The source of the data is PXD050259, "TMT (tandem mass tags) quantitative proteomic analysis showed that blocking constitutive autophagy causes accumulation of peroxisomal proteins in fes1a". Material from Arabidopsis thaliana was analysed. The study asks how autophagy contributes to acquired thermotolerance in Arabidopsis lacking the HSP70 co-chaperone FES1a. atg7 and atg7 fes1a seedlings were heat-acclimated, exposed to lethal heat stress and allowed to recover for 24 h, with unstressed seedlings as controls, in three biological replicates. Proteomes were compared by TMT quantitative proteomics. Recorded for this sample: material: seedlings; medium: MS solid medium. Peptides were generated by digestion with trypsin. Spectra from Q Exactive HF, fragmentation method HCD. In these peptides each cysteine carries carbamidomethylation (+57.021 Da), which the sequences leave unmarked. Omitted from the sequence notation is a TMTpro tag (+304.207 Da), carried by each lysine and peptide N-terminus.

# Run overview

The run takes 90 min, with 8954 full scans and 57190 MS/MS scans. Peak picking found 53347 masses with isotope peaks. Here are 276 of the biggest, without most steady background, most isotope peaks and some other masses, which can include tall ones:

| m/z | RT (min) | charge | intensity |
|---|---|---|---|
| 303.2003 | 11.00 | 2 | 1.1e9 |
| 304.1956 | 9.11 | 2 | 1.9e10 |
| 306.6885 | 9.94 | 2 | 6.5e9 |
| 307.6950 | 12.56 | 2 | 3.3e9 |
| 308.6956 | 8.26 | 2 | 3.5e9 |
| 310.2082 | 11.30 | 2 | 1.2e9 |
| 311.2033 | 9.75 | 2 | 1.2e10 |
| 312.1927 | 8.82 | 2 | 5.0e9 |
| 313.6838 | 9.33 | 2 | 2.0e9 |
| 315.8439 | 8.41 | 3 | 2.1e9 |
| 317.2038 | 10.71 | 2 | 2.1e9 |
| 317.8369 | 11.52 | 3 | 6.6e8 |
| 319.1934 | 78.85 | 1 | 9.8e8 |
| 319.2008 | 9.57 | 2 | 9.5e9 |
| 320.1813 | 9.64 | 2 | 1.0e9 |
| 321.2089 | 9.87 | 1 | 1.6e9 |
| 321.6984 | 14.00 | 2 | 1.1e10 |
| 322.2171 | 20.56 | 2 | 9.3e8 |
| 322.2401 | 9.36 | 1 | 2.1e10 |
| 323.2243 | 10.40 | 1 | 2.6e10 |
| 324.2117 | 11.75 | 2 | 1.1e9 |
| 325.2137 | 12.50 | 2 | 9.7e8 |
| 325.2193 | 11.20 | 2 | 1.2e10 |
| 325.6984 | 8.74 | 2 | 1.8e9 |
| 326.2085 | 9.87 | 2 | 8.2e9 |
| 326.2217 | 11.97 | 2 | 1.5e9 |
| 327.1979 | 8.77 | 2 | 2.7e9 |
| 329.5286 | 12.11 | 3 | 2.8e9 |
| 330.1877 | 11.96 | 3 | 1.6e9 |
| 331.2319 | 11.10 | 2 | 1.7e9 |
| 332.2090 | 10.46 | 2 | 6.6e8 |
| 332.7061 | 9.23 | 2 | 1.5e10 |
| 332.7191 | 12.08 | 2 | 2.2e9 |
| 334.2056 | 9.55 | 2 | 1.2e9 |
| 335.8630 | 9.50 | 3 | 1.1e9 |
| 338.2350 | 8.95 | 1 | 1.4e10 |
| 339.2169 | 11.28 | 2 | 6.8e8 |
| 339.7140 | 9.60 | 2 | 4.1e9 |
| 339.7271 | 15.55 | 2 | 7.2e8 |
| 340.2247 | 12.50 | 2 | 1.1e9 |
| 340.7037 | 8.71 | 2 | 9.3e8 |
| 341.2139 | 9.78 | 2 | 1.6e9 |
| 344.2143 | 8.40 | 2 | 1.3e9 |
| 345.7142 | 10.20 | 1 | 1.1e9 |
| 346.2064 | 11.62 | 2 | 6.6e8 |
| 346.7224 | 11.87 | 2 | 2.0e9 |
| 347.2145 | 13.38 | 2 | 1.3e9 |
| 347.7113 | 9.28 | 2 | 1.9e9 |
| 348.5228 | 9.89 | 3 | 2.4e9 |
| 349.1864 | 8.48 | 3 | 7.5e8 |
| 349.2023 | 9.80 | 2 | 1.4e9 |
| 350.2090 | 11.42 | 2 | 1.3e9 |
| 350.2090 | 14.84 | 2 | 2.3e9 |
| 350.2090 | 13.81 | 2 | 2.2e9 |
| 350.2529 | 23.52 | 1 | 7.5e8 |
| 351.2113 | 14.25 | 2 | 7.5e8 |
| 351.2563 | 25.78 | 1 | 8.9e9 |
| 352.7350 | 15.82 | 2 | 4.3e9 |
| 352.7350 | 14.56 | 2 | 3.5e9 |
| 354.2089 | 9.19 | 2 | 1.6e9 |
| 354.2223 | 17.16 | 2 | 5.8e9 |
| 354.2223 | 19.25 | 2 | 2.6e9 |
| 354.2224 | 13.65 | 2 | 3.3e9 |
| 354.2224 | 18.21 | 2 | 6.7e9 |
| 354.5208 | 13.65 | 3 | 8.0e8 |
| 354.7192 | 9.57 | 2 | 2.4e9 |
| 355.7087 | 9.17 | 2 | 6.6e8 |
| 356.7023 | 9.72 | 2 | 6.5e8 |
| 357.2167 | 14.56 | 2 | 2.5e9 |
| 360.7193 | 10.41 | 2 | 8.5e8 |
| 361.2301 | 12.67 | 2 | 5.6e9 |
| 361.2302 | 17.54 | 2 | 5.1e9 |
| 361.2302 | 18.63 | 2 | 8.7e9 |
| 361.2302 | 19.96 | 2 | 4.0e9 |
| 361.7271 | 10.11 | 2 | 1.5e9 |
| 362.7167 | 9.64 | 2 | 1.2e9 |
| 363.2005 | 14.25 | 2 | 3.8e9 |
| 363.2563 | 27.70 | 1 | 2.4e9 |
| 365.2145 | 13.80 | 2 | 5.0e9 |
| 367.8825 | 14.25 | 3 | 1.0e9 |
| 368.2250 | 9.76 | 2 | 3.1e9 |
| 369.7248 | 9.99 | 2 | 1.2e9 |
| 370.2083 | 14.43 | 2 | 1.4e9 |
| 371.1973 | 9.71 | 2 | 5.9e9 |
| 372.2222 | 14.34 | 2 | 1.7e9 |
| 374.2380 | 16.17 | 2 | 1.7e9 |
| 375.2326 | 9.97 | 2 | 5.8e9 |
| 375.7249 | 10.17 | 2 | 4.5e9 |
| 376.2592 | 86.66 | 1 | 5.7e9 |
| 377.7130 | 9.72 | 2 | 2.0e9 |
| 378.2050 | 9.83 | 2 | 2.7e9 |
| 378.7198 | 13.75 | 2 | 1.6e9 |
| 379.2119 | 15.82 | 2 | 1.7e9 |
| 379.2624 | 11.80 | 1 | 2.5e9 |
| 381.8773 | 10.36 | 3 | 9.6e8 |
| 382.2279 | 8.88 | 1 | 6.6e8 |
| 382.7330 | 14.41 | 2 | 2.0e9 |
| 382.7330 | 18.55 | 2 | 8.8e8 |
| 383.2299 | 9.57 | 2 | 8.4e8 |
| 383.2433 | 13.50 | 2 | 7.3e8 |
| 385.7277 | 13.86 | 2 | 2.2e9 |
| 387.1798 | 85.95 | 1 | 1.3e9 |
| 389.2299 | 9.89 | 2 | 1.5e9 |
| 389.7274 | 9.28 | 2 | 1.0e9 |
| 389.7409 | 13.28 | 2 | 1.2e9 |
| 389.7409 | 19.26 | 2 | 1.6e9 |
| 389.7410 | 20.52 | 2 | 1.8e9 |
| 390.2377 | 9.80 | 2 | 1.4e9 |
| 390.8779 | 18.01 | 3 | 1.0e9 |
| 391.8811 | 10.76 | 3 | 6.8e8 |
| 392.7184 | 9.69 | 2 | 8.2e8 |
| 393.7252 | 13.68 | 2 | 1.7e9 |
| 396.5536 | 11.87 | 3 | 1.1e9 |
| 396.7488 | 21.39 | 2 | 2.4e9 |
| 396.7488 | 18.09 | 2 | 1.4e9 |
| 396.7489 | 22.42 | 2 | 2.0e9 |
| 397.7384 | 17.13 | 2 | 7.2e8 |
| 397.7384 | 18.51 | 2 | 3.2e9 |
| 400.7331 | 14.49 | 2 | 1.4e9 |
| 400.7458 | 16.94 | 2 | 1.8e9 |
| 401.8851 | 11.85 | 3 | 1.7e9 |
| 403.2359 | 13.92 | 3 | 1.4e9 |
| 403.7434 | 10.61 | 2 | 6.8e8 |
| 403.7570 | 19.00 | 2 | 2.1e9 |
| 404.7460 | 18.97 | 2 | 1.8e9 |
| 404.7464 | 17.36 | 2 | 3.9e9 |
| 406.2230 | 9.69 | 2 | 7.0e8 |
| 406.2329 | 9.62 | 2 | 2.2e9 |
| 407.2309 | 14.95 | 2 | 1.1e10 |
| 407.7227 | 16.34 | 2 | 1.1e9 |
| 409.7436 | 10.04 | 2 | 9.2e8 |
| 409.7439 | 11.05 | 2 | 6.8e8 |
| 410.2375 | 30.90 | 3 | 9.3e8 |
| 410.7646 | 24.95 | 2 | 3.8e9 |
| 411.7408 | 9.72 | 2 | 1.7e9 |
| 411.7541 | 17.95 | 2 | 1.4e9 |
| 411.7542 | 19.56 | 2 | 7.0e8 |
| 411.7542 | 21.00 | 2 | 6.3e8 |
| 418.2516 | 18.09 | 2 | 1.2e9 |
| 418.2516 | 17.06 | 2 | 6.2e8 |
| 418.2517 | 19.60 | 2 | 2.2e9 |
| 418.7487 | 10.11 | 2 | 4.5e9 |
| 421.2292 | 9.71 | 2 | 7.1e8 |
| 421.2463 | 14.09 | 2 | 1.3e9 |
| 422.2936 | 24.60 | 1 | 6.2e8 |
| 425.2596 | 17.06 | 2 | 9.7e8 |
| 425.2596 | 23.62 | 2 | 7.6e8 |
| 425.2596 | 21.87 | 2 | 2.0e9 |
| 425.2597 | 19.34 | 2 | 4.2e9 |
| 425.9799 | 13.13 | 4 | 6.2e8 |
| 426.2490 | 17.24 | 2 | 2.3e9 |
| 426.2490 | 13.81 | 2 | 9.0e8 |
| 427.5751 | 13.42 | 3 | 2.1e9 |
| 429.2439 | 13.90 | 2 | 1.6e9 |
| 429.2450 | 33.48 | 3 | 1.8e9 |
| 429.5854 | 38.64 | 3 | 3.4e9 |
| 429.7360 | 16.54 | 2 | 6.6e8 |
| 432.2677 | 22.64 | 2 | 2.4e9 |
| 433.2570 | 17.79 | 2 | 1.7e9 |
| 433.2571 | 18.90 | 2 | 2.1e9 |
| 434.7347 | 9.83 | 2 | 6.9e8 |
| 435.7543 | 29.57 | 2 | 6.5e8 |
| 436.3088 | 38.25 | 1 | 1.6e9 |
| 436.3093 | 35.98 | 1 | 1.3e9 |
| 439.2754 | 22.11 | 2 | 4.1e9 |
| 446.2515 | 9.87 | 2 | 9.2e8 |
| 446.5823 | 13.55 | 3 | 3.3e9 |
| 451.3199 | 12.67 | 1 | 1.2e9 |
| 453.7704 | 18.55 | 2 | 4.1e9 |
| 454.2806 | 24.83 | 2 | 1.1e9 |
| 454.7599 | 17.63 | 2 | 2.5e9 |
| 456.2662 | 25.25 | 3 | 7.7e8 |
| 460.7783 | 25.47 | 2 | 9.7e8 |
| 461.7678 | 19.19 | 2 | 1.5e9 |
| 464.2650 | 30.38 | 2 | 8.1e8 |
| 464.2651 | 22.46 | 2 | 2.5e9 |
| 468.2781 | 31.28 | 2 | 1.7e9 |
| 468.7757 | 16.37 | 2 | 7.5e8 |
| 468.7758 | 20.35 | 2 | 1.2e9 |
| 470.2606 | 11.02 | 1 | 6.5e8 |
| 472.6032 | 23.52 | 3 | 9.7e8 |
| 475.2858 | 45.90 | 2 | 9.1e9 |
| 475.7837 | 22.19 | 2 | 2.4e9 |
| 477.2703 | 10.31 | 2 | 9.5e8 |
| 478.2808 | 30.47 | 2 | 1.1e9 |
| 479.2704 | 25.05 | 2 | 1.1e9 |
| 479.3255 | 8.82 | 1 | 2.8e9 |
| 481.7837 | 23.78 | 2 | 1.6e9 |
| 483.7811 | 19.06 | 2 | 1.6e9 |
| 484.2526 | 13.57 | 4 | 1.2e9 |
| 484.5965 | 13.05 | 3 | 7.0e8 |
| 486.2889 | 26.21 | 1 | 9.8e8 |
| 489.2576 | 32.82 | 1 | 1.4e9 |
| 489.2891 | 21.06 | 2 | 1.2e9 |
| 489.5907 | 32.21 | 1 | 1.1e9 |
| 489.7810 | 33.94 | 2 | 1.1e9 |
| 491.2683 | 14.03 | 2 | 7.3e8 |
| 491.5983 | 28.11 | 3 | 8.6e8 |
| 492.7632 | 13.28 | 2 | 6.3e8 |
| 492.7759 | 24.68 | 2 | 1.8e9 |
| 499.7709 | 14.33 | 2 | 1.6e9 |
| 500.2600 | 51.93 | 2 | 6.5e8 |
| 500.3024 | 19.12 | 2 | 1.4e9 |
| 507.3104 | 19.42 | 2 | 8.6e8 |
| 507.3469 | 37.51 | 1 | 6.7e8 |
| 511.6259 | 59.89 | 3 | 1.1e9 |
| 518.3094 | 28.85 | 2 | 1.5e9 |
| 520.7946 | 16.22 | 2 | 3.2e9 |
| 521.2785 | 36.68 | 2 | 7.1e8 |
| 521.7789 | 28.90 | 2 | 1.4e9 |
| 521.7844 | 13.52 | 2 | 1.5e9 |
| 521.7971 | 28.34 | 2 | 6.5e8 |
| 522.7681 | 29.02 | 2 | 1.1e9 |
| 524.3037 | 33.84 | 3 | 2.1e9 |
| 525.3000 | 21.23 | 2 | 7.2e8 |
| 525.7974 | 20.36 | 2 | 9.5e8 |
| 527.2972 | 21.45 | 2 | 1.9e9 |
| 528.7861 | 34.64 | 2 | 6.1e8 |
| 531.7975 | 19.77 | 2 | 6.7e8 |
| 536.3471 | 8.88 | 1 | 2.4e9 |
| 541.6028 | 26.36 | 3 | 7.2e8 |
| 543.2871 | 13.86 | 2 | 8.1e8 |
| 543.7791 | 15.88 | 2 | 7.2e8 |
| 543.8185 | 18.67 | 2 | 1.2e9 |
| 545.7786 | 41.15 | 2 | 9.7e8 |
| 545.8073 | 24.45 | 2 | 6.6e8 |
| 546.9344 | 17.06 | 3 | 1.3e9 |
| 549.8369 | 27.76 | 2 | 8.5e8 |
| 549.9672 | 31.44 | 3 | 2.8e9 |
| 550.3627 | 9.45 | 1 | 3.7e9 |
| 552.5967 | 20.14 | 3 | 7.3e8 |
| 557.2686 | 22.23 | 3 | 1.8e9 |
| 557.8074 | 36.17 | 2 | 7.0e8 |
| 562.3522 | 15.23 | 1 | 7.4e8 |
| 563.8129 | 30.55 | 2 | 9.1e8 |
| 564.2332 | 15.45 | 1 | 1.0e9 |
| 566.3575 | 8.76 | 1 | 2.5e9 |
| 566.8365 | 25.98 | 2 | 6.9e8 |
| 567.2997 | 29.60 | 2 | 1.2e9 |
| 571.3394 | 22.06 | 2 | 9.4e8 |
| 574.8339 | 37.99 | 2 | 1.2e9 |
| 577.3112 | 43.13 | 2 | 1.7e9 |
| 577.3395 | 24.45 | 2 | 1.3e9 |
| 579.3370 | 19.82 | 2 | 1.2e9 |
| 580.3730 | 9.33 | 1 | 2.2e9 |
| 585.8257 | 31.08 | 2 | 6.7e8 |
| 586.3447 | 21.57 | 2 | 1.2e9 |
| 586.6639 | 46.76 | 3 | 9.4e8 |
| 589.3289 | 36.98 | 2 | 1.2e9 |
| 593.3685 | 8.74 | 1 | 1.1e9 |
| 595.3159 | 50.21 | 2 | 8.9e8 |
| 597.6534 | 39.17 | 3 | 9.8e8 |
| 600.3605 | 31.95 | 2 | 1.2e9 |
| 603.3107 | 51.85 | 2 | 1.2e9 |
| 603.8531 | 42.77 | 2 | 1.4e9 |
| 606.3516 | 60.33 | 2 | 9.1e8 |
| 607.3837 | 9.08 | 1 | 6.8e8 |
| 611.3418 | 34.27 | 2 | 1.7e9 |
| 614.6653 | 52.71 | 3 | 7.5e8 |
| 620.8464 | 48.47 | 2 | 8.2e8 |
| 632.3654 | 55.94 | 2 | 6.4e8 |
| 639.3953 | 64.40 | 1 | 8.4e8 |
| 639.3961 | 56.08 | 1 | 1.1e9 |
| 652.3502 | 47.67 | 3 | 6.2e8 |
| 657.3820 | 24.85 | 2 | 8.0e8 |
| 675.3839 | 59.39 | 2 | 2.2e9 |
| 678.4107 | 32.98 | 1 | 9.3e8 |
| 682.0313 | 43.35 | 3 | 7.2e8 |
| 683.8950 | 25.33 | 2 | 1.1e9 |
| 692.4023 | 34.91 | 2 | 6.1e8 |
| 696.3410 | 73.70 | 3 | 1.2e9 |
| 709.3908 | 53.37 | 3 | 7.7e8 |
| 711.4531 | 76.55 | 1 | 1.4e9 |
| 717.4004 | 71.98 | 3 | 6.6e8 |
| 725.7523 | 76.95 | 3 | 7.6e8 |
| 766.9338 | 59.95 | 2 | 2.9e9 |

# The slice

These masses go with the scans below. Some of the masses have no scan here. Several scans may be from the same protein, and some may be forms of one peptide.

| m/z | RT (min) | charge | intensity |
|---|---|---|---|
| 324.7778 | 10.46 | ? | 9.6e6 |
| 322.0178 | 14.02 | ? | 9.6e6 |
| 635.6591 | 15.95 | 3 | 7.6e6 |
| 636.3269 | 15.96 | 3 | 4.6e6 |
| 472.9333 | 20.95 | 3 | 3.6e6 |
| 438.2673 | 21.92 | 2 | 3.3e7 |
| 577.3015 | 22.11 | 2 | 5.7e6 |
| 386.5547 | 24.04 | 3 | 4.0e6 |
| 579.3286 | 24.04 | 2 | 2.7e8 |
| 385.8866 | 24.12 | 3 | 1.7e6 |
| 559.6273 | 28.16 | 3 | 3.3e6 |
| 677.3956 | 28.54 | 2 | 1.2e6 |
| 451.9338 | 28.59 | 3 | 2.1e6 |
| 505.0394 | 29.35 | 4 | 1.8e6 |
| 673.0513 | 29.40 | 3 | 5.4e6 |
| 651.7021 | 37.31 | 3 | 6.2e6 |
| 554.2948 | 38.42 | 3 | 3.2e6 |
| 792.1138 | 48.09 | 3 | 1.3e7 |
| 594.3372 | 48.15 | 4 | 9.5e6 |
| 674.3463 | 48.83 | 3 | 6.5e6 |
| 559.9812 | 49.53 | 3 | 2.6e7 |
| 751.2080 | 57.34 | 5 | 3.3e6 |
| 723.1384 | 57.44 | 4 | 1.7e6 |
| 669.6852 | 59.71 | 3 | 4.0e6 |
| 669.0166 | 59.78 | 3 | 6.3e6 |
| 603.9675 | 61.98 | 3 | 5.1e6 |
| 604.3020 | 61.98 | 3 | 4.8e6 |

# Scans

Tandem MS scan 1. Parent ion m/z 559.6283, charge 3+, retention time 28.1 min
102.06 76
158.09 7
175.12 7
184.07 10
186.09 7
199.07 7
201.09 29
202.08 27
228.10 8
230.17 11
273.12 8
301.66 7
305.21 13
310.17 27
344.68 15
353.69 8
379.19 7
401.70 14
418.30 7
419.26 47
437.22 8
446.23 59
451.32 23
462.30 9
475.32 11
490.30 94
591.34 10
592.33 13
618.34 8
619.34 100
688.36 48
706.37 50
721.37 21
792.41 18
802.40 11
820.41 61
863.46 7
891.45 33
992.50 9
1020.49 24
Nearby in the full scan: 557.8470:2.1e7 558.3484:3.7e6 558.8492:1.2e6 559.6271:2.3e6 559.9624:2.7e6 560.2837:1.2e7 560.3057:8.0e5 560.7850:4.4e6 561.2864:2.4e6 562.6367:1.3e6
Sequence: ASEEAEASM[Oxidation]K (90%)
Peaks accounted for:
102.06 76 imm E
158.09 7 ?
175.12 7 ?
184.07 10 ?
186.09 7 ?
199.07 7 ?
201.09 29 ?
202.08 27 ?
228.10 8 ?
230.17 11 ?
273.12 8 ?
301.66 7 ?
305.21 13 cleaved tag
310.17 27 ?
344.68 15 ?
353.69 8 ?
379.19 7 ?
401.70 14 ?
418.30 7 ?
419.26 47 ?
437.22 8 ?
446.23 59 ?
451.32 23 y1
462.30 9 ?
475.32 11 ?
490.30 94 ?
591.34 10 ?
592.33 13 b3
618.34 8 ?
619.34 100 ?
688.36 48 ?
706.37 50 ?
721.37 21 b4
792.41 18 b5
802.40 11 ?
820.41 61 ?
863.46 7 ?
891.45 33 ?
992.50 9 ?
1020.49 24 ?

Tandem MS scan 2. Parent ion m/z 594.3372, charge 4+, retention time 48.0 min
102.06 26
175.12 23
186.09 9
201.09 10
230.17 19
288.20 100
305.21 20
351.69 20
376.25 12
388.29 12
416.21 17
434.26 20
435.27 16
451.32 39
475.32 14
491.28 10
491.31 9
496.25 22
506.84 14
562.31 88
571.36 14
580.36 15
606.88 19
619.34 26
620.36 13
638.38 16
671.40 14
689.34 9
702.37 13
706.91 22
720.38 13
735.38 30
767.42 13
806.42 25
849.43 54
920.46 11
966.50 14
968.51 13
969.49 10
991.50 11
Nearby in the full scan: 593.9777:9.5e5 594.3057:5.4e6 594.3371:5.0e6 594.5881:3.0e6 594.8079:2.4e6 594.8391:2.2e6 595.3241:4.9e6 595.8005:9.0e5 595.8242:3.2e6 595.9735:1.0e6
Sequence: EGQTEIAEAEKEK (99%)
Peaks accounted for:
102.06 26 imm E
175.12 23 ?
186.09 9 ?
201.09 10 ?
230.17 19 ?
288.20 100 ?
305.21 20 cleaved tag
351.69 20 ?
376.25 12 ?
388.29 12 ?
416.21 17 ?
434.26 20 b1
435.27 16 ?
451.32 39 y1
475.32 14 ?
491.28 10 b2
491.31 9 ?
496.25 22 ?
506.84 14 y3 2+
562.31 88 ?
571.36 14 y4 2+
580.36 15 y2
606.88 19 y5 2+
619.34 26 b3
620.36 13 ?
638.38 16 ?
671.40 14 y6 2+
689.34 9 ?
702.37 13 b4-H2O
706.91 22 y7 2+
720.38 13 b4
735.38 30 ?
767.42 13 ?
806.42 25 ?
849.43 54 b5
920.46 11 ?
966.50 14 ?
968.51 13 ?
969.49 10 ?
991.50 11 ?

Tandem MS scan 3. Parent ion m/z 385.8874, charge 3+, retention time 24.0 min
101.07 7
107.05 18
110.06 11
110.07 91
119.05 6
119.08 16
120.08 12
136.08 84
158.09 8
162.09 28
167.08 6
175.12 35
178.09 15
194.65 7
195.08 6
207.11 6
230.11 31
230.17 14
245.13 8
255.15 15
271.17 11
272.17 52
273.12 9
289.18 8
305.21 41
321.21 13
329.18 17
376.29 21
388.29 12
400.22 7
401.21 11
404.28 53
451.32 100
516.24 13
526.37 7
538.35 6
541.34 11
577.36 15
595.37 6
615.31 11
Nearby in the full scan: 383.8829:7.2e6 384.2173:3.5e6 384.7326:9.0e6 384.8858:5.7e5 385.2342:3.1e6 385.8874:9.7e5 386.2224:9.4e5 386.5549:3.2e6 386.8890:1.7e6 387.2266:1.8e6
Sequence: VHVDEPR (99%)
Peaks accounted for:
101.07 7 ?
107.05 18 ?
110.06 11 ?
110.07 91 imm H
119.05 6 ?
119.08 16 ?
120.08 12 ?
136.08 84 ?
158.09 8 y1-NH3
162.09 28 ?
167.08 6 ?
175.12 35 y1
178.09 15 ?
194.65 7 ?
195.08 6 ?
207.11 6 ?
230.11 31 ?
230.17 14 ?
245.13 8 ?
255.15 15 y2-NH3
271.17 11 b2 2+
272.17 52 y2
273.12 9 ?
289.18 8 ?
305.21 41 cleaved tag
321.21 13 ?
329.18 17 ?
376.29 21 a1
388.29 12 ?
400.22 7 ?
401.21 11 y3
404.28 53 b1
451.32 100 ?
516.24 13 y4
526.37 7 ?
538.35 6 ?
541.34 11 b2
577.36 15 ?
595.37 6 ?
615.31 11 y5

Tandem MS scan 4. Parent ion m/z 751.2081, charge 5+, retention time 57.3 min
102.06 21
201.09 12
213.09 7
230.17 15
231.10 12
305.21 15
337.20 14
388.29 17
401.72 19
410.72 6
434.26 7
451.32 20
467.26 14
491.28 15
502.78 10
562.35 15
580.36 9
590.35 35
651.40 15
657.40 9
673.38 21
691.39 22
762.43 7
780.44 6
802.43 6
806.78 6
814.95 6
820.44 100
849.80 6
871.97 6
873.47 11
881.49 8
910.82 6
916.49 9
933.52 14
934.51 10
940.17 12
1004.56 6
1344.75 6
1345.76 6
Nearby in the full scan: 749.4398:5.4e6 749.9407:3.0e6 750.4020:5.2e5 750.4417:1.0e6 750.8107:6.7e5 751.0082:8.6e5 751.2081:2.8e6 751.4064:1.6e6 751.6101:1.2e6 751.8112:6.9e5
Sequence: EGVTEIAEAEKENNEGEKTEAEK selected as M+1 (95%)
Peaks accounted for:
102.06 21 imm E
201.09 12 internal-AE
213.09 7 internal-TE-H2O
230.17 15 ?
231.10 12 internal-TE
305.21 15 cleaved tag
337.20 14 ?
388.29 17 ?
401.72 19 ?
410.72 6 ?
434.26 7 b1
451.32 20 y1
467.26 14 ?
491.28 15 b2
502.78 10 ?
562.35 15 a3
580.36 9 y2
590.35 35 b3
651.40 15 y3
657.40 9 y6 2+
673.38 21 b4-H2O
691.39 22 b4
762.43 7 y4-H2O
780.44 6 y4
802.43 6 b5-H2O
806.78 6 y13 3+
814.95 6 y9 2+
820.44 100 b5
849.80 6 y14 3+
871.97 6 y10 2+
873.47 11 y15 3+
881.49 8 y5
910.82 6 ?
916.49 9 y16 3+
933.52 14 b6
934.51 10 ?
940.17 12 y17 3+
1004.56 6 b7
1344.75 6 ?
1345.76 6 ?

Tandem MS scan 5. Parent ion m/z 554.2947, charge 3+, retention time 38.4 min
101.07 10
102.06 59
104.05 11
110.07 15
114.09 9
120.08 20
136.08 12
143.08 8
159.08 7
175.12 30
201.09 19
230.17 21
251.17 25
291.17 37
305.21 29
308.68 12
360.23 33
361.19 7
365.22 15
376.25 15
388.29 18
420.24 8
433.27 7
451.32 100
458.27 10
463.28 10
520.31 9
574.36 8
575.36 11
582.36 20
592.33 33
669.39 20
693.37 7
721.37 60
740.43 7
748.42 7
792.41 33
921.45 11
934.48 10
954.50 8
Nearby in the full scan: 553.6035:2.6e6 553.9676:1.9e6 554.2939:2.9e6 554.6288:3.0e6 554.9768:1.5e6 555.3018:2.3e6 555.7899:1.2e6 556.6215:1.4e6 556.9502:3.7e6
Relative to scan 1, this peptide measures about 16.00 Da lighter. The peaks in common include that scan's b3, b4, b5 and y1.
Sequence: ASEEAEASMK (99%)
Peaks accounted for:
101.07 10 ?
102.06 59 imm E
104.05 11 imm M
110.07 15 ?
114.09 9 ?
120.08 20 ?
136.08 12 ?
143.08 8 ?
159.08 7 internal-AS
175.12 30 ?
201.09 19 internal-EA
230.17 21 ?
251.17 25 ?
291.17 37 ?
305.21 29 cleaved tag
308.68 12 ?
360.23 33 ?
361.19 7 ?
365.22 15 ?
376.25 15 b1
388.29 18 ?
420.24 8 ?
433.27 7 ?
451.32 100 y1
458.27 10 ?
463.28 10 b2
520.31 9 ?
574.36 8 ?
575.36 11 ?
582.36 20 y2
592.33 33 b3
669.39 20 y3
693.37 7 a4
721.37 60 b4
740.43 7 y4
748.42 7 ?
792.41 33 b5
921.45 11 b6
934.48 10 ?
954.50 8 ?

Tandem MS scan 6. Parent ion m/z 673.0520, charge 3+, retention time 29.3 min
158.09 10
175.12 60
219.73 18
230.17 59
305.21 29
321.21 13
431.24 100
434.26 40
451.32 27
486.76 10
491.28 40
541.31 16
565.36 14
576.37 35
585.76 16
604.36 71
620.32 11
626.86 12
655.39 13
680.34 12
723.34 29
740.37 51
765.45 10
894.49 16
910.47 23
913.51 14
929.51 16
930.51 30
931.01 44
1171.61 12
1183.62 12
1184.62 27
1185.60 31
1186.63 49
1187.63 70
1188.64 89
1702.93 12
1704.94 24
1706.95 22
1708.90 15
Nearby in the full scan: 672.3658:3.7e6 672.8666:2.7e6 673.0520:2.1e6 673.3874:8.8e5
Sequence: EGEKAEAENK (90%)
Peaks accounted for:
158.09 10 ?
175.12 60 ?
219.73 18 ?
230.17 59 ?
305.21 29 cleaved tag
321.21 13 ?
431.24 100 ?
434.26 40 b1
451.32 27 y1
486.76 10 ?
491.28 40 b2
541.31 16 ?
565.36 14 y2
576.37 35 ?
585.76 16 ?
604.36 71 ?
620.32 11 b3
626.86 12 b6 2+
655.39 13 ?
680.34 12 ?
723.34 29 ?
740.37 51 ?
765.45 10 ?
894.49 16 y5
910.47 23 ?
913.51 14 ?
929.51 16 ?
930.51 30 ?
931.01 44 ?
1171.61 12 ?
1183.62 12 ?
1184.62 27 ?
1185.60 31 ?
1186.63 49 ?
1187.63 70 ?
1188.64 89 ?
1702.93 12 ?
1704.94 24 ?
1706.95 22 ?
1708.90 15 ?
Probable second peptide in the scan: EGIPPDQQR (2+, m/z 672.37): y1 175.12, y3 431.24, b3 604.36, y6 740.37, y8 910.47

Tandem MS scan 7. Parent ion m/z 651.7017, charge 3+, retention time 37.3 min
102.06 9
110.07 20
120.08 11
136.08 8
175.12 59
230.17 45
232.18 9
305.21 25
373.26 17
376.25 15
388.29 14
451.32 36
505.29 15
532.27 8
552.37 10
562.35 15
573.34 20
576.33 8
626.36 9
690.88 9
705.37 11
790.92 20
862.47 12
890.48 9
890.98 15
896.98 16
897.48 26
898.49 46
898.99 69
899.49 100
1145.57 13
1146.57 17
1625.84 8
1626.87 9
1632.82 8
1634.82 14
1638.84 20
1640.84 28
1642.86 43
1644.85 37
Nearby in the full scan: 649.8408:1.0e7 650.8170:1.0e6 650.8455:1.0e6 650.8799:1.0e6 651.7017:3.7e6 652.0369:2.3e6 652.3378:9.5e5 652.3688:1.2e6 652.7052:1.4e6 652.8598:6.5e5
Sequence: AEAENKEAEVVR (99%)
Peaks accounted for:
102.06 9 imm E
110.07 20 ?
120.08 11 ?
136.08 8 ?
175.12 59 y1
230.17 45 ?
232.18 9 ?
305.21 25 cleaved tag
373.26 17 y3
376.25 15 b1
388.29 14 ?
451.32 36 ?
505.29 15 b2
532.27 8 ?
552.37 10 ?
562.35 15 ?
573.34 20 y5
576.33 8 b3
626.36 9 b6 2+
690.88 9 b7 2+
705.37 11 b4
790.92 20 b9 2+
862.47 12 ?
890.48 9 ?
890.98 15 ?
896.98 16 ?
897.48 26 ?
898.49 46 ?
898.99 69 ?
899.49 100 ?
1145.57 13 ?
1146.57 17 ?
1625.84 8 ?
1626.87 9 ?
1632.82 8 ?
1634.82 14 ?
1638.84 20 ?
1640.84 28 ?
1642.86 43 ?
1644.85 37 ?

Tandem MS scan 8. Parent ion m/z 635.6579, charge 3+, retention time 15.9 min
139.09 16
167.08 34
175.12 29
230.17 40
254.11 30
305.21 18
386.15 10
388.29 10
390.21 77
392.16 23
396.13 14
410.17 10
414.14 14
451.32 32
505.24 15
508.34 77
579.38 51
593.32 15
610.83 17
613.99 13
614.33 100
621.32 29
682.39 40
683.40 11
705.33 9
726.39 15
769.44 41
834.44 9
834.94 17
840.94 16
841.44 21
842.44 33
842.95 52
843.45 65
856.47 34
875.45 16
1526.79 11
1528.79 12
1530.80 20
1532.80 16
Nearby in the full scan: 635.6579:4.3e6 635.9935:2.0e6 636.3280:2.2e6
Sequence: SNDM[Oxidation]KAEDTNR (99%)
Peaks accounted for:
139.09 16 ?
167.08 34 ?
175.12 29 y1
230.17 40 ?
254.11 30 ?
305.21 18 cleaved tag
386.15 10 ?
388.29 10 ?
390.21 77 y3
392.16 23 ?
396.13 14 ?
410.17 10 ?
414.14 14 ?
451.32 32 ?
505.24 15 y4
508.34 77 ?
579.38 51 ?
593.32 15 a3
610.83 17 ?
613.99 13 ?
614.33 100 p-CH4SO 3+
621.32 29 b3
682.39 40 ?
683.40 11 ?
705.33 9 ?
726.39 15 ?
769.44 41 ?
834.44 9 ?
834.94 17 ?
840.94 16 ?
841.44 21 ?
842.44 33 ?
842.95 52 ?
843.45 65 ?
856.47 34 ?
875.45 16 ?
1526.79 11 ?
1528.79 12 ?
1530.80 20 ?
1532.80 16 ?

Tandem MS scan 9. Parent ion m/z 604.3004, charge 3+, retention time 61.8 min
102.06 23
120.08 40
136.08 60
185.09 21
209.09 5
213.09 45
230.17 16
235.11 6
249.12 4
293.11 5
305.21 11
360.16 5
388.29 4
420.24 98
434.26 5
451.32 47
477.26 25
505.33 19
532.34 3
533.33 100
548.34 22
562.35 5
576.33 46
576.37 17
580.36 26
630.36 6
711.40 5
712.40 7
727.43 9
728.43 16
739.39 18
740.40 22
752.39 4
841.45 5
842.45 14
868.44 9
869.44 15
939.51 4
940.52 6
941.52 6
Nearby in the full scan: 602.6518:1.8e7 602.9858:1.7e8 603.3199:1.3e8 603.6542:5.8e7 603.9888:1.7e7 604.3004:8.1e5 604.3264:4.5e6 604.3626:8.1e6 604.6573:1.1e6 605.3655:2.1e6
Sequence: EFGNESPDLGLGDR selected as M+1 (35%)
Peaks accounted for:
102.06 23 imm E
120.08 40 imm F
136.08 60 ?
185.09 21 ?
209.09 5 ?
213.09 45 ?
230.17 16 ?
235.11 6 ?
249.12 4 ?
293.11 5 ?
305.21 11 cleaved tag
360.16 5 ?
388.29 4 ?
420.24 98 ?
434.26 5 b1
451.32 47 ?
477.26 25 ?
505.33 19 ?
532.34 3 ?
533.33 100 ?
548.34 22 ?
562.35 5 ?
576.33 46 ?
576.37 17 ?
580.36 26 ?
630.36 6 y6
711.40 5 ?
712.40 7 ?
727.43 9 ?
728.43 16 ?
739.39 18 ?
740.40 22 ?
752.39 4 b4
841.45 5 ?
842.45 14 y8
868.44 9 ?
869.44 15 ?
939.51 4 ?
940.52 6 ?
941.52 6 ?

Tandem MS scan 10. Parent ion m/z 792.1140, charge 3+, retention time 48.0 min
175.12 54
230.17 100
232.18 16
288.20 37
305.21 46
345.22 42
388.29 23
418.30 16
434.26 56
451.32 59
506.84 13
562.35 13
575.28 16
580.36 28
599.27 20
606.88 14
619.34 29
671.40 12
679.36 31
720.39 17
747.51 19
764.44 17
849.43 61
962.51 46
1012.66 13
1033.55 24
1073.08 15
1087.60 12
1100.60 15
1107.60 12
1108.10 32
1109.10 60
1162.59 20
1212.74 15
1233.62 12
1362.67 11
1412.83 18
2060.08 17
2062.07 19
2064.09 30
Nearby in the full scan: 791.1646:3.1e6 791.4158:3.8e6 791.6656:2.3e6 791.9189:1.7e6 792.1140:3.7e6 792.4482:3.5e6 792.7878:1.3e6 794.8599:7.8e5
The same neutral mass as scan 2, in a different charge state and at about the same time. The peaks in common include scan 2's b3, b4, b5, y1, y2, y3 2+, y5 2+ and y6 2+.
Sequence: EGQTEIAEAEKEK (99%)
Peaks accounted for:
175.12 54 ?
230.17 100 ?
232.18 16 ?
288.20 37 ?
305.21 46 cleaved tag
345.22 42 ?
388.29 23 ?
418.30 16 ?
434.26 56 b1
451.32 59 y1
506.84 13 y3 2+
562.35 13 y2-H2O
575.28 16 ?
580.36 28 y2
599.27 20 ?
606.88 14 y5 2+
619.34 29 b3
671.40 12 y6 2+
679.36 31 ?
720.39 17 b4
747.51 19 ?
764.44 17 ?
849.43 61 b5
962.51 46 b6
1012.66 13 y3
1033.55 24 b7
1073.08 15 ?
1087.60 12 ?
1100.60 15 ?
1107.60 12 ?
1108.10 32 ?
1109.10 60 ?
1162.59 20 b8
1212.74 15 y5
1233.62 12 b9
1362.67 11 b10
1412.83 18 y7
2060.08 17 ?
2062.07 19 ?
2064.09 30 ?

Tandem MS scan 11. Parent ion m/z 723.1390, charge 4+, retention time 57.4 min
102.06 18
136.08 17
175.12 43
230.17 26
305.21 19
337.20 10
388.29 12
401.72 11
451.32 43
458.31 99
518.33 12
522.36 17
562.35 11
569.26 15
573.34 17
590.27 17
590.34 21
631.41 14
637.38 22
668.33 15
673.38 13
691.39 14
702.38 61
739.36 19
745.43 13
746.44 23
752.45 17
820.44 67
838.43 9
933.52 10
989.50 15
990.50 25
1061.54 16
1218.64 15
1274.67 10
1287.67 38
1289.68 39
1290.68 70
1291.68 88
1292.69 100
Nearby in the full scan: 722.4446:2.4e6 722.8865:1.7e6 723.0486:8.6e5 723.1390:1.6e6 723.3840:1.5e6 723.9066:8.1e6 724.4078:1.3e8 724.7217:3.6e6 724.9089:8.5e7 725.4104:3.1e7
Sequence: EGVTEIAEAEKENNEGEK selected as M+1 (85%)
Peaks accounted for:
102.06 18 imm E
136.08 17 ?
175.12 43 ?
230.17 26 ?
305.21 19 cleaved tag
337.20 10 ?
388.29 12 ?
401.72 11 ?
451.32 43 y1
458.31 99 ?
518.33 12 ?
522.36 17 ?
562.35 11 a3
569.26 15 ?
573.34 17 ?
590.27 17 ?
590.34 21 b3
631.41 14 ?
637.38 22 y3
668.33 15 ?
673.38 13 b4-H2O
691.39 14 b4
702.38 61 ?
739.36 19 ?
745.43 13 ?
746.44 23 ?
752.45 17 ?
820.44 67 b5
838.43 9 ?
933.52 10 b6
989.50 15 ?
990.50 25 ?
1061.54 16 ?
1218.64 15 ?
1274.67 10 ?
1287.67 38 ?
1289.68 39 ?
1290.68 70 ?
1291.68 88 ?
1292.69 100 ?

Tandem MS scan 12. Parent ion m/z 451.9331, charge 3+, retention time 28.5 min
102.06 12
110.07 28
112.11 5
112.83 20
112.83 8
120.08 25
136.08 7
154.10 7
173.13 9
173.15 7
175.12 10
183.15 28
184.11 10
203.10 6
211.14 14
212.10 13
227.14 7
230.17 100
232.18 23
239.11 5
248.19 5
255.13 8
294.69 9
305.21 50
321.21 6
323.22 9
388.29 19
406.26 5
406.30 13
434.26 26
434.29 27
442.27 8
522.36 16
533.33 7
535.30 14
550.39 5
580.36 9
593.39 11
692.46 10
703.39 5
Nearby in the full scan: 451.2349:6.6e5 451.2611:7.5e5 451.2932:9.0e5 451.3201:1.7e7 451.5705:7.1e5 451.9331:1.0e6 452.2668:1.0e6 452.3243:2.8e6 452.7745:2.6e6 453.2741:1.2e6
Sequence: ETPAEAK (95%)
Peaks accounted for:
102.06 12 imm E
110.07 28 ?
112.11 5 ?
112.83 20 ?
112.83 8 ?
120.08 25 ?
136.08 7 ?
154.10 7 ?
173.13 9 ?
173.15 7 ?
175.12 10 ?
183.15 28 ?
184.11 10 ?
203.10 6 ?
211.14 14 ?
212.10 13 ?
227.14 7 ?
230.17 100 ?
232.18 23 ?
239.11 5 ?
248.19 5 ?
255.13 8 ?
294.69 9 ?
305.21 50 cleaved tag
321.21 6 ?
323.22 9 ?
388.29 19 ?
406.26 5 a1
406.30 13 ?
434.26 26 b1
434.29 27 y1-NH3
442.27 8 ?
522.36 16 y2
533.33 7 ?
535.30 14 b2
550.39 5 ?
580.36 9 ?
593.39 11 ?
692.46 10 ?
703.39 5 b4

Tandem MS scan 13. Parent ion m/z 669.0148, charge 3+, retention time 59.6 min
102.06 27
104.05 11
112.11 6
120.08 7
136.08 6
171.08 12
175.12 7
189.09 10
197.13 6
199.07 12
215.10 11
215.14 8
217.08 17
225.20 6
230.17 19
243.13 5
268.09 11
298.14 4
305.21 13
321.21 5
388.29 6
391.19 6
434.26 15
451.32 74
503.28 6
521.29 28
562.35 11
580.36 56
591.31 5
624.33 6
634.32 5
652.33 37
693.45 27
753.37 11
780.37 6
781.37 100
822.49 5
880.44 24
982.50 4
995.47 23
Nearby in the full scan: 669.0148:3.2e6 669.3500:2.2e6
Sequence: ESMEVDTSELEK (99%)
Peaks accounted for:
102.06 27 imm E
104.05 11 imm M
112.11 6 ?
120.08 7 ?
136.08 6 ?
171.08 12 internal-TS-H2O
175.12 7 ?
189.09 10 internal-TS
197.13 6 ?
199.07 12 internal-DT-H2O
215.10 11 internal-VD
215.14 8 internal-EL-CO
217.08 17 internal-DT
225.20 6 ?
230.17 19 ?
243.13 5 internal-EL
268.09 11 ?
298.14 4 ?
305.21 13 cleaved tag
321.21 5 ?
388.29 6 ?
391.19 6 ?
434.26 15 b1
451.32 74 y1
503.28 6 b2-H2O
521.29 28 b2
562.35 11 y2-H2O
580.36 56 y2
591.31 5 ?
624.33 6 a3
634.32 5 b3-H2O
652.33 37 b3
693.45 27 y3
753.37 11 a4
780.37 6 ?
781.37 100 b4
822.49 5 y4
880.44 24 b5
982.50 4 ?
995.47 23 b6

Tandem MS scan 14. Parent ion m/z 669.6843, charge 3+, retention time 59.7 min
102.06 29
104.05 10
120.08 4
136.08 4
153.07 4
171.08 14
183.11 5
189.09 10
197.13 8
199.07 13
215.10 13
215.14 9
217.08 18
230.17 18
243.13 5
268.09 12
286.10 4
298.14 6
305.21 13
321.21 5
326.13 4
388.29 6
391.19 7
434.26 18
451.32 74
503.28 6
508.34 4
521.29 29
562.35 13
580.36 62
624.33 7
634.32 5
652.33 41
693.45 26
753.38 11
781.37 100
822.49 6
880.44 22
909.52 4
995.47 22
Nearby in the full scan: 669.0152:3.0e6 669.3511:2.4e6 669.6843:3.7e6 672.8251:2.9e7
Sequence: ESMEVDTSELEK selected as M+2 (99%)
Peaks accounted for:
102.06 29 imm E
104.05 10 imm M
120.08 4 ?
136.08 4 ?
153.07 4 ?
171.08 14 internal-TS-H2O
183.11 5 ?
189.09 10 internal-TS
197.13 8 ?
199.07 13 internal-DT-H2O
215.10 13 internal-VD
215.14 9 internal-EL-CO
217.08 18 internal-DT
230.17 18 ?
243.13 5 internal-EL
268.09 12 ?
286.10 4 ?
298.14 6 ?
305.21 13 cleaved tag
321.21 5 ?
326.13 4 ?
388.29 6 ?
391.19 7 ?
434.26 18 b1
451.32 74 y1
503.28 6 b2-H2O
508.34 4 ?
521.29 29 b2
562.35 13 y2-H2O
580.36 62 y2
624.33 7 a3
634.32 5 b3-H2O
652.33 41 b3
693.45 26 y3
753.38 11 a4
781.37 100 b4
822.49 6 y4
880.44 22 b5
909.52 4 y5
995.47 22 b6

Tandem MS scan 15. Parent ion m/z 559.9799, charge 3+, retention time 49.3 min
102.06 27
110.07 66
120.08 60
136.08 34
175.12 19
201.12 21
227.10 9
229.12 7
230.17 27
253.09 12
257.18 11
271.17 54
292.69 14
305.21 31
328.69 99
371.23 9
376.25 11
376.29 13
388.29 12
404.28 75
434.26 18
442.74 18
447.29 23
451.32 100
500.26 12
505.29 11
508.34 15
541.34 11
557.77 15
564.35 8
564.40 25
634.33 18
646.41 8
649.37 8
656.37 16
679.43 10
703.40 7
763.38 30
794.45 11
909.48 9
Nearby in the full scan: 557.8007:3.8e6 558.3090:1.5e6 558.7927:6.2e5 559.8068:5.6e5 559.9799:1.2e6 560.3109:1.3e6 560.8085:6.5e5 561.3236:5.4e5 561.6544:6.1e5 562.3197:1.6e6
Sequence: VHDLDDDIK (99%)
Peaks accounted for:
102.06 27 ?
110.07 66 imm H
120.08 60 ?
136.08 34 ?
175.12 19 ?
201.12 21 internal-DL-CO
227.10 9 ?
229.12 7 internal-DL
230.17 27 ?
253.09 12 internal-HD
257.18 11 ?
271.17 54 b2 2+
292.69 14 ?
305.21 31 cleaved tag
328.69 99 b3 2+
371.23 9 ?
376.25 11 ?
376.29 13 a1
388.29 12 ?
404.28 75 b1
434.26 18 ?
442.74 18 b5 2+
447.29 23 ?
451.32 100 y1
500.26 12 b6 2+
505.29 11 ?
508.34 15 ?
541.34 11 b2
557.77 15 b7 2+
564.35 8 ?
564.40 25 y2
634.33 18 ?
646.41 8 ?
649.37 8 ?
656.37 16 b3
679.43 10 y3
703.40 7 ?
763.38 30 ?
794.45 11 y4
909.48 9 y5

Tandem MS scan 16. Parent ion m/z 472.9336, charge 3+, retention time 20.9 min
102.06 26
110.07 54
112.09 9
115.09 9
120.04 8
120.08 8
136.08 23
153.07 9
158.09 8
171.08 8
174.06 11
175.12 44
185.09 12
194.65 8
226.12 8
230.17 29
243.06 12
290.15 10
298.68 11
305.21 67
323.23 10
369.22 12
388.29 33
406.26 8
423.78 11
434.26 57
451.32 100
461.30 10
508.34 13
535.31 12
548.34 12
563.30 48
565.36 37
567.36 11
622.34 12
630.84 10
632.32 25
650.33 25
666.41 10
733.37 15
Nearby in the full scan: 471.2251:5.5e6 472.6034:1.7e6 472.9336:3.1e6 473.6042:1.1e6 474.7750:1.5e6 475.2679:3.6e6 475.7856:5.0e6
Sequence: EESTTNK (95%)
Peaks accounted for:
102.06 26 imm E
110.07 54 ?
112.09 9 ?
115.09 9 ?
120.04 8 ?
120.08 8 ?
136.08 23 ?
153.07 9 ?
158.09 8 ?
171.08 8 ?
174.06 11 ?
175.12 44 ?
185.09 12 ?
194.65 8 ?
226.12 8 ?
230.17 29 ?
243.06 12 ?
290.15 10 ?
298.68 11 ?
305.21 67 cleaved tag
323.23 10 ?
369.22 12 ?
388.29 33 ?
406.26 8 a1
423.78 11 ?
434.26 57 b1
451.32 100 y1
461.30 10 ?
508.34 13 ?
535.31 12 a2
548.34 12 y2-NH3
563.30 48 b2
565.36 37 y2
567.36 11 ?
622.34 12 a3
630.84 10 ?
632.32 25 b3-H2O
650.33 25 b3
666.41 10 y3
733.37 15 b4-H2O

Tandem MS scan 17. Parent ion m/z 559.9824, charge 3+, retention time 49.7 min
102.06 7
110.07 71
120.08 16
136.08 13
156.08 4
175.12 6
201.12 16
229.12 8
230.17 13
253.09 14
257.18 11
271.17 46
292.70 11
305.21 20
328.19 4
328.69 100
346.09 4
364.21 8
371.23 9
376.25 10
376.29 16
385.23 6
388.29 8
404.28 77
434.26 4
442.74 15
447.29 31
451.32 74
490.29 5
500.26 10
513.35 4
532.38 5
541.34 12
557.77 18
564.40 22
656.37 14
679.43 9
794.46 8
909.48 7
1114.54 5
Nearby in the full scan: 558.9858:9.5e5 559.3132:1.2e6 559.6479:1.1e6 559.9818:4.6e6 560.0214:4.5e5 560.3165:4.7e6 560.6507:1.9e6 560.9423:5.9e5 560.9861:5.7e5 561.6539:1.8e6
The same precursor as scan 15 and at about the same time. The peaks in common include scan 15's b5 2+, b6 2+, b7 2+, y1, y2, y3, y4 and y5.
Sequence: VHDLDDDIK (99%)
Peaks accounted for:
102.06 7 ?
110.07 71 imm H
120.08 16 ?
136.08 13 ?
156.08 4 ?
175.12 6 ?
201.12 16 internal-DL-CO
229.12 8 internal-DL
230.17 13 ?
253.09 14 internal-HD
257.18 11 ?
271.17 46 b2 2+
292.70 11 ?
305.21 20 cleaved tag
328.19 4 ?
328.69 100 b3 2+
346.09 4 internal-DDD
364.21 8 ?
371.23 9 ?
376.25 10 ?
376.29 16 a1
385.23 6 b4 2+
388.29 8 ?
404.28 77 b1
434.26 4 ?
442.74 15 b5 2+
447.29 31 ?
451.32 74 y1
490.29 5 ?
500.26 10 b6 2+
513.35 4 a2
532.38 5 ?
541.34 12 b2
557.77 18 b7 2+
564.40 22 y2
656.37 14 b3
679.43 9 y3
794.46 8 y4
909.48 7 y5
1114.54 5 b7

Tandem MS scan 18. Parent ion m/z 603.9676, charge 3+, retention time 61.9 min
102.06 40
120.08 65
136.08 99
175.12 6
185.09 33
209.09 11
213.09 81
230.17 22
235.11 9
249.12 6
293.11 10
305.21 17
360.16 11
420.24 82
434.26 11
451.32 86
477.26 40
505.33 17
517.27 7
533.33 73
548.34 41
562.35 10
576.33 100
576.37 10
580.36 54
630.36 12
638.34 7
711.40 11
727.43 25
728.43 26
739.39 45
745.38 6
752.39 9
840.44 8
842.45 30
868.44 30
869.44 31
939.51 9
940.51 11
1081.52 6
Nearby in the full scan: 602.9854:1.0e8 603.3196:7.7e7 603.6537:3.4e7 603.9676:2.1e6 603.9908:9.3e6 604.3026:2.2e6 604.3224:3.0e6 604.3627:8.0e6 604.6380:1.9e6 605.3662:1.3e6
Sequence: EFGNESPDLGLGDR (90%)
Peaks accounted for:
102.06 40 imm E
120.08 65 imm F
136.08 99 ?
175.12 6 y1
185.09 33 ?
209.09 11 ?
213.09 81 ?
230.17 22 ?
235.11 9 ?
249.12 6 ?
293.11 10 ?
305.21 17 cleaved tag
360.16 11 ?
420.24 82 ?
434.26 11 b1
451.32 86 ?
477.26 40 ?
505.33 17 ?
517.27 7 y5
533.33 73 ?
548.34 41 ?
562.35 10 ?
576.33 100 ?
576.37 10 ?
580.36 54 ?
630.36 12 y6
638.34 7 b3
711.40 11 ?
727.43 25 ?
728.43 26 ?
739.39 45 ?
745.38 6 y7
752.39 9 b4
840.44 8 ?
842.45 30 ?
868.44 30 ?
869.44 31 ?
939.51 9 ?
940.51 11 ?
1081.52 6 ?
Probable second peptide in the scan: DGVYEPDFEK (3+, m/z 602.99): y1 451.32, b2 477.26, b3 576.33, y2 580.36, y3 727.43, b4 739.39, b5 868.44, y5 939.51

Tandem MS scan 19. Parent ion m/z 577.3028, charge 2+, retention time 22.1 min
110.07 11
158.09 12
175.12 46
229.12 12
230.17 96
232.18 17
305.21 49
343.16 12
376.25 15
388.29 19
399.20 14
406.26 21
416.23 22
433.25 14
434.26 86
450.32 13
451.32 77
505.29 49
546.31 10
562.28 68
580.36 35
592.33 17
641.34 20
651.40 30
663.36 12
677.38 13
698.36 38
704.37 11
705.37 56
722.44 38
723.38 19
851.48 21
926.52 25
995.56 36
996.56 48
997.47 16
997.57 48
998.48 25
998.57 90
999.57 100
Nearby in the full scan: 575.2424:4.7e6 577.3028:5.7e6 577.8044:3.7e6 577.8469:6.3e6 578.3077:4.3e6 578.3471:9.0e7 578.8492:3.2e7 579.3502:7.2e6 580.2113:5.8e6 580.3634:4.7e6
Sequence: ATDAANMR (90%)
Peaks accounted for:
110.07 11 ?
158.09 12 y1-NH3
175.12 46 y1
229.12 12 ?
230.17 96 ?
232.18 17 ?
305.21 49 cleaved tag
343.16 12 ?
376.25 15 b1
388.29 19 ?
399.20 14 ?
406.26 21 ?
416.23 22 ?
433.25 14 ?
434.26 86 ?
450.32 13 ?
451.32 77 ?
505.29 49 ?
546.31 10 ?
562.28 68 y5
580.36 35 ?
592.33 17 b3
641.34 20 ?
651.40 30 ?
663.36 12 b4
677.38 13 ?
698.36 38 ?
704.37 11 ?
705.37 56 ?
722.44 38 ?
723.38 19 ?
851.48 21 ?
926.52 25 ?
995.56 36 ?
996.56 48 ?
997.47 16 ?
997.57 48 ?
998.48 25 ?
998.57 90 ?
999.57 100 ?

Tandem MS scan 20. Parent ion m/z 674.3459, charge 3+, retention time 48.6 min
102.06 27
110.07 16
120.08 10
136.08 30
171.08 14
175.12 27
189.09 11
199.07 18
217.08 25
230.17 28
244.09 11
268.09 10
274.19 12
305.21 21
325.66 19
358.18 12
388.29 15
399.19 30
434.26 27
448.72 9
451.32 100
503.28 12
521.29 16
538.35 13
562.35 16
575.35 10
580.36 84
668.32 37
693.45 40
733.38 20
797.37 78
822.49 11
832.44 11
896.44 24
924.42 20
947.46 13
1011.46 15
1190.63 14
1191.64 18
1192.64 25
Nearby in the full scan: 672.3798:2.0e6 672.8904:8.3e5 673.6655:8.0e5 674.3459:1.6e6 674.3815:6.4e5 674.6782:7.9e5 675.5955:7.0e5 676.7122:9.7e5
Relative to scan 13, the neutral mass is about 15.99 Da heavier. Recurring here: scan 13's b1, b2, y1, y2, y3 and y4. Shifted by that mass: that scan's b3 to 668.32, b4 to 797.37, b5 to 896.44, b6 to 1011.46.
Sequence: ESM[Oxidation]EVDTSELEK (99%)
Peaks accounted for:
102.06 27 imm E
110.07 16 ?
120.08 10 ?
136.08 30 ?
171.08 14 internal-TS-H2O
175.12 27 ?
189.09 11 internal-TS
199.07 18 internal-DT-H2O
217.08 25 internal-DT
230.17 28 ?
244.09 11 ?
268.09 10 ?
274.19 12 ?
305.21 21 cleaved tag
325.66 19 ?
358.18 12 ?
388.29 15 ?
399.19 30 ?
434.26 27 b1
448.72 9 ?
451.32 100 y1
503.28 12 b2-H2O
521.29 16 b2
538.35 13 ?
562.35 16 y2-H2O
575.35 10 ?
580.36 84 y2
668.32 37 b3
693.45 40 y3
733.38 20 ?
797.37 78 b4
822.49 11 y4
832.44 11 b5-CH4SO
896.44 24 b5
924.42 20 ?
947.46 13 b6-CH4SO
1011.46 15 b6
1190.63 14 ?
1191.64 18 ?
1192.64 25 ?

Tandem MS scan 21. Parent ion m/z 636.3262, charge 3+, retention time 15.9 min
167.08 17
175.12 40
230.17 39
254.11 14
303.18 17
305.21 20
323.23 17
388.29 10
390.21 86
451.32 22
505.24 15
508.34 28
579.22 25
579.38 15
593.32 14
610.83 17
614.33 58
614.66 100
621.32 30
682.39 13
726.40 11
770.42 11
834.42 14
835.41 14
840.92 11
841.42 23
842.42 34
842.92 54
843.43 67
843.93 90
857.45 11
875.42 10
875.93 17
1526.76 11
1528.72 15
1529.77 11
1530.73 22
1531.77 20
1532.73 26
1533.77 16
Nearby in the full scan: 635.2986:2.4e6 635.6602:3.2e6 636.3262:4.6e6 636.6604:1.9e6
Sequence: SNDM[Oxidation]KAEDTNR selected as M+2 (55%)
Peaks accounted for:
167.08 17 ?
175.12 40 y1
230.17 39 ?
254.11 14 ?
303.18 17 ?
305.21 20 cleaved tag
323.23 17 ?
388.29 10 ?
390.21 86 y3
451.32 22 ?
505.24 15 y4
508.34 28 ?
579.22 25 ?
579.38 15 ?
593.32 14 a3
610.83 17 ?
614.33 58 p-CH4SO 3+
614.66 100 p-CH4SO 3+ isotope
621.32 30 b3
682.39 13 ?
726.40 11 ?
770.42 11 ?
834.42 14 ?
835.41 14 ?
840.92 11 ?
841.42 23 ?
842.42 34 ?
842.92 54 ?
843.43 67 ?
843.93 90 ?
857.45 11 ?
875.42 10 ?
875.93 17 ?
1526.76 11 ?
1528.72 15 ?
1529.77 11 ?
1530.73 22 ?
1531.77 20 ?
1532.73 26 ?
1533.77 16 ?

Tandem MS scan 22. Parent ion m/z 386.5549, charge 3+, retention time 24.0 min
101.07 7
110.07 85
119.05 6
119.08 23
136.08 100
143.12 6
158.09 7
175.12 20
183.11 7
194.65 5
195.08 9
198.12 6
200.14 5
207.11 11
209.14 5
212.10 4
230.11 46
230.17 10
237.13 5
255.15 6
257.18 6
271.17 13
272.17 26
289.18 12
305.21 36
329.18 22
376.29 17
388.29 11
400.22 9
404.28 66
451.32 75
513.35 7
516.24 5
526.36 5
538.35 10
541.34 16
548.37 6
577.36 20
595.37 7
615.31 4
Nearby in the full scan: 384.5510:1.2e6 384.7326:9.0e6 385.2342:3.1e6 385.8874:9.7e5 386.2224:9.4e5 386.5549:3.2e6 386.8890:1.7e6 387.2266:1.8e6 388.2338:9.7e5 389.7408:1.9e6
Sequence: VHVDEPR selected as M+2 (98%)
Peaks accounted for:
101.07 7 ?
110.07 85 imm H
119.05 6 ?
119.08 23 ?
136.08 100 ?
143.12 6 ?
158.09 7 y1-NH3
175.12 20 y1
183.11 7 ?
194.65 5 ?
195.08 9 ?
198.12 6 ?
200.14 5 ?
207.11 11 ?
209.14 5 ?
212.10 4 ?
230.11 46 ?
230.17 10 ?
237.13 5 ?
255.15 6 y2-NH3
257.18 6 ?
271.17 13 b2 2+
272.17 26 y2
289.18 12 ?
305.21 36 cleaved tag
329.18 22 ?
376.29 17 a1
388.29 11 ?
400.22 9 ?
404.28 66 b1
451.32 75 ?
513.35 7 a2
516.24 5 y4
526.36 5 ?
538.35 10 ?
541.34 16 b2
548.37 6 ?
577.36 20 ?
595.37 7 ?
615.31 4 y5

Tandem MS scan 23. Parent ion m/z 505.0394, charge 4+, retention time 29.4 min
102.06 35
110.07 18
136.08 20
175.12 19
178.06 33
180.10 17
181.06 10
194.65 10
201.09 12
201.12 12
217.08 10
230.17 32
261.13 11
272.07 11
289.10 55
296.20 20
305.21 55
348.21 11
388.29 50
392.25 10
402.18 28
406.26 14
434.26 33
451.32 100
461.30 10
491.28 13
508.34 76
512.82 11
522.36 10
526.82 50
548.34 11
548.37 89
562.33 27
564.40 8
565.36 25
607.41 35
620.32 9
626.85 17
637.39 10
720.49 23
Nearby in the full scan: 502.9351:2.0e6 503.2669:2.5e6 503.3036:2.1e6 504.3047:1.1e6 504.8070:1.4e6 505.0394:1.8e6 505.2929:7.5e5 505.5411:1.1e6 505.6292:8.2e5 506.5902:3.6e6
Same neutral mass as scan 6, in a different charge state and at about the same time. Recurring here: scan 6's b1, b2, b3, b6 2+, y1 and y2.
Sequence: EGEKAEAENK (99%)
Peaks accounted for:
102.06 35 imm E
110.07 18 ?
136.08 20 ?
175.12 19 ?
178.06 33 ?
180.10 17 ?
181.06 10 ?
194.65 10 ?
201.09 12 ?
201.12 12 ?
217.08 10 ?
230.17 32 ?
261.13 11 ?
272.07 11 ?
289.10 55 ?
296.20 20 ?
305.21 55 cleaved tag
348.21 11 ?
388.29 50 ?
392.25 10 ?
402.18 28 ?
406.26 14 a1
434.26 33 b1
451.32 100 y1
461.30 10 ?
491.28 13 b2
508.34 76 ?
512.82 11 ?
522.36 10 ?
526.82 50 b4 2+
548.34 11 y2-NH3
548.37 89 ?
562.33 27 b5 2+
564.40 8 ?
565.36 25 y2
607.41 35 ?
620.32 9 b3
626.85 17 b6 2+
637.39 10 ?
720.49 23 ?

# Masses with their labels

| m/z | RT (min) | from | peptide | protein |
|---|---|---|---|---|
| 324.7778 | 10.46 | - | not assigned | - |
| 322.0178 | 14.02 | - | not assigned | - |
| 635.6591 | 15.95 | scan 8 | SNDM[Oxidation]KAEDTNR | MBD10 |
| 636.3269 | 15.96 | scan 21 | SNDM[Oxidation]KAEDTNR selected as M+2 (uncertain) | MBD10, if the peptide is right |
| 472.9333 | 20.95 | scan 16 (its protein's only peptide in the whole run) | EESTTNK | T2E22.5 (rests on one peptide) |
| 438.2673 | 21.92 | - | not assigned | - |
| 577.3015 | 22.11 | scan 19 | ATDAANMR | GPAT8 |
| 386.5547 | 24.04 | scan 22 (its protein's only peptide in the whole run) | VHVDEPR selected as M+2 | ZIP11 (rests on one peptide) |
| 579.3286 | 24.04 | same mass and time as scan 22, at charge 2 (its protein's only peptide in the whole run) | VHVDEPR selected as M+2 | ZIP11 (rests on one peptide) |
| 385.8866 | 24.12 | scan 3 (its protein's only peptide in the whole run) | VHVDEPR | ZIP11 (rests on one peptide) |
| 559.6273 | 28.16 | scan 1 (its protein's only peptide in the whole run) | ASEEAEASM[Oxidation]K | AT3G45050 protein (B9DG54) (rests on one peptide) |
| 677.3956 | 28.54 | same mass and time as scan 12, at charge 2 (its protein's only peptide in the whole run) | ETPAEAK | At2g41900 (rests on one peptide) |
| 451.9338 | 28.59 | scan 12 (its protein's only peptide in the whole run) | ETPAEAK | At2g41900 (rests on one peptide) |
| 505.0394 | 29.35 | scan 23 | EGEKAEAENK | MBD10 |
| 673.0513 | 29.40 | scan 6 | EGEKAEAENK | MBD10 |
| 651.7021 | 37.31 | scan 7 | AEAENKEAEVVR | MBD10 |
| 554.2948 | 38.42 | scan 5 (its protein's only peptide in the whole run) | ASEEAEASMK | AT3G45050 protein (B9DG54) (rests on one peptide) |
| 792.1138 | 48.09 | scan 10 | EGQTEIAEAEKEK | MBD10 |
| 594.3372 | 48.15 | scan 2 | EGQTEIAEAEKEK | MBD10 |
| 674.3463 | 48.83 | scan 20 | ESM[Oxidation]EVDTSELEK | MBD10 |
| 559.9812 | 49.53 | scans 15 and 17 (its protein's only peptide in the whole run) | VHDLDDDIK | PFD4 (rests on one peptide) |
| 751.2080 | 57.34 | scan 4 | EGVTEIAEAEKENNEGEKTEAEK selected as M+1 | MBD10 |
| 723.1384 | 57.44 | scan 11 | EGVTEIAEAEKENNEGEK selected as M+1 | MBD10 |
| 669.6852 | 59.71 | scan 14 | ESMEVDTSELEK selected as M+2 | MBD10 |
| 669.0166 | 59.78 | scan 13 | ESMEVDTSELEK | MBD10 |
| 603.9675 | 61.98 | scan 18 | EFGNESPDLGLGDR | GPAT8 |
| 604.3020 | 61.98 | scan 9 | EFGNESPDLGLGDR selected as M+1 (only a guess) | GPAT8, if the peptide is right |

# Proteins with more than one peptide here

- Scans 2, 4, 6, 7, 8, 10, 11, 13, 14, 20 and 23: 7 peptides of Methyl-CpG-binding domain-containing protein 10 (MBD10, Q9XI36). These scans cover residues 146-168, 181-209, 213-224 and 355-365 of its 384 residues. Scan 21 may belong here too.
- Scans 18 and 19: 2 peptides of Probable glycerol-3-phosphate acyltransferase 8 (GPAT8, Q5XF03). These scans cover residues 184-197 and 354-361 of its 500 residues. Scan 9 may belong here too.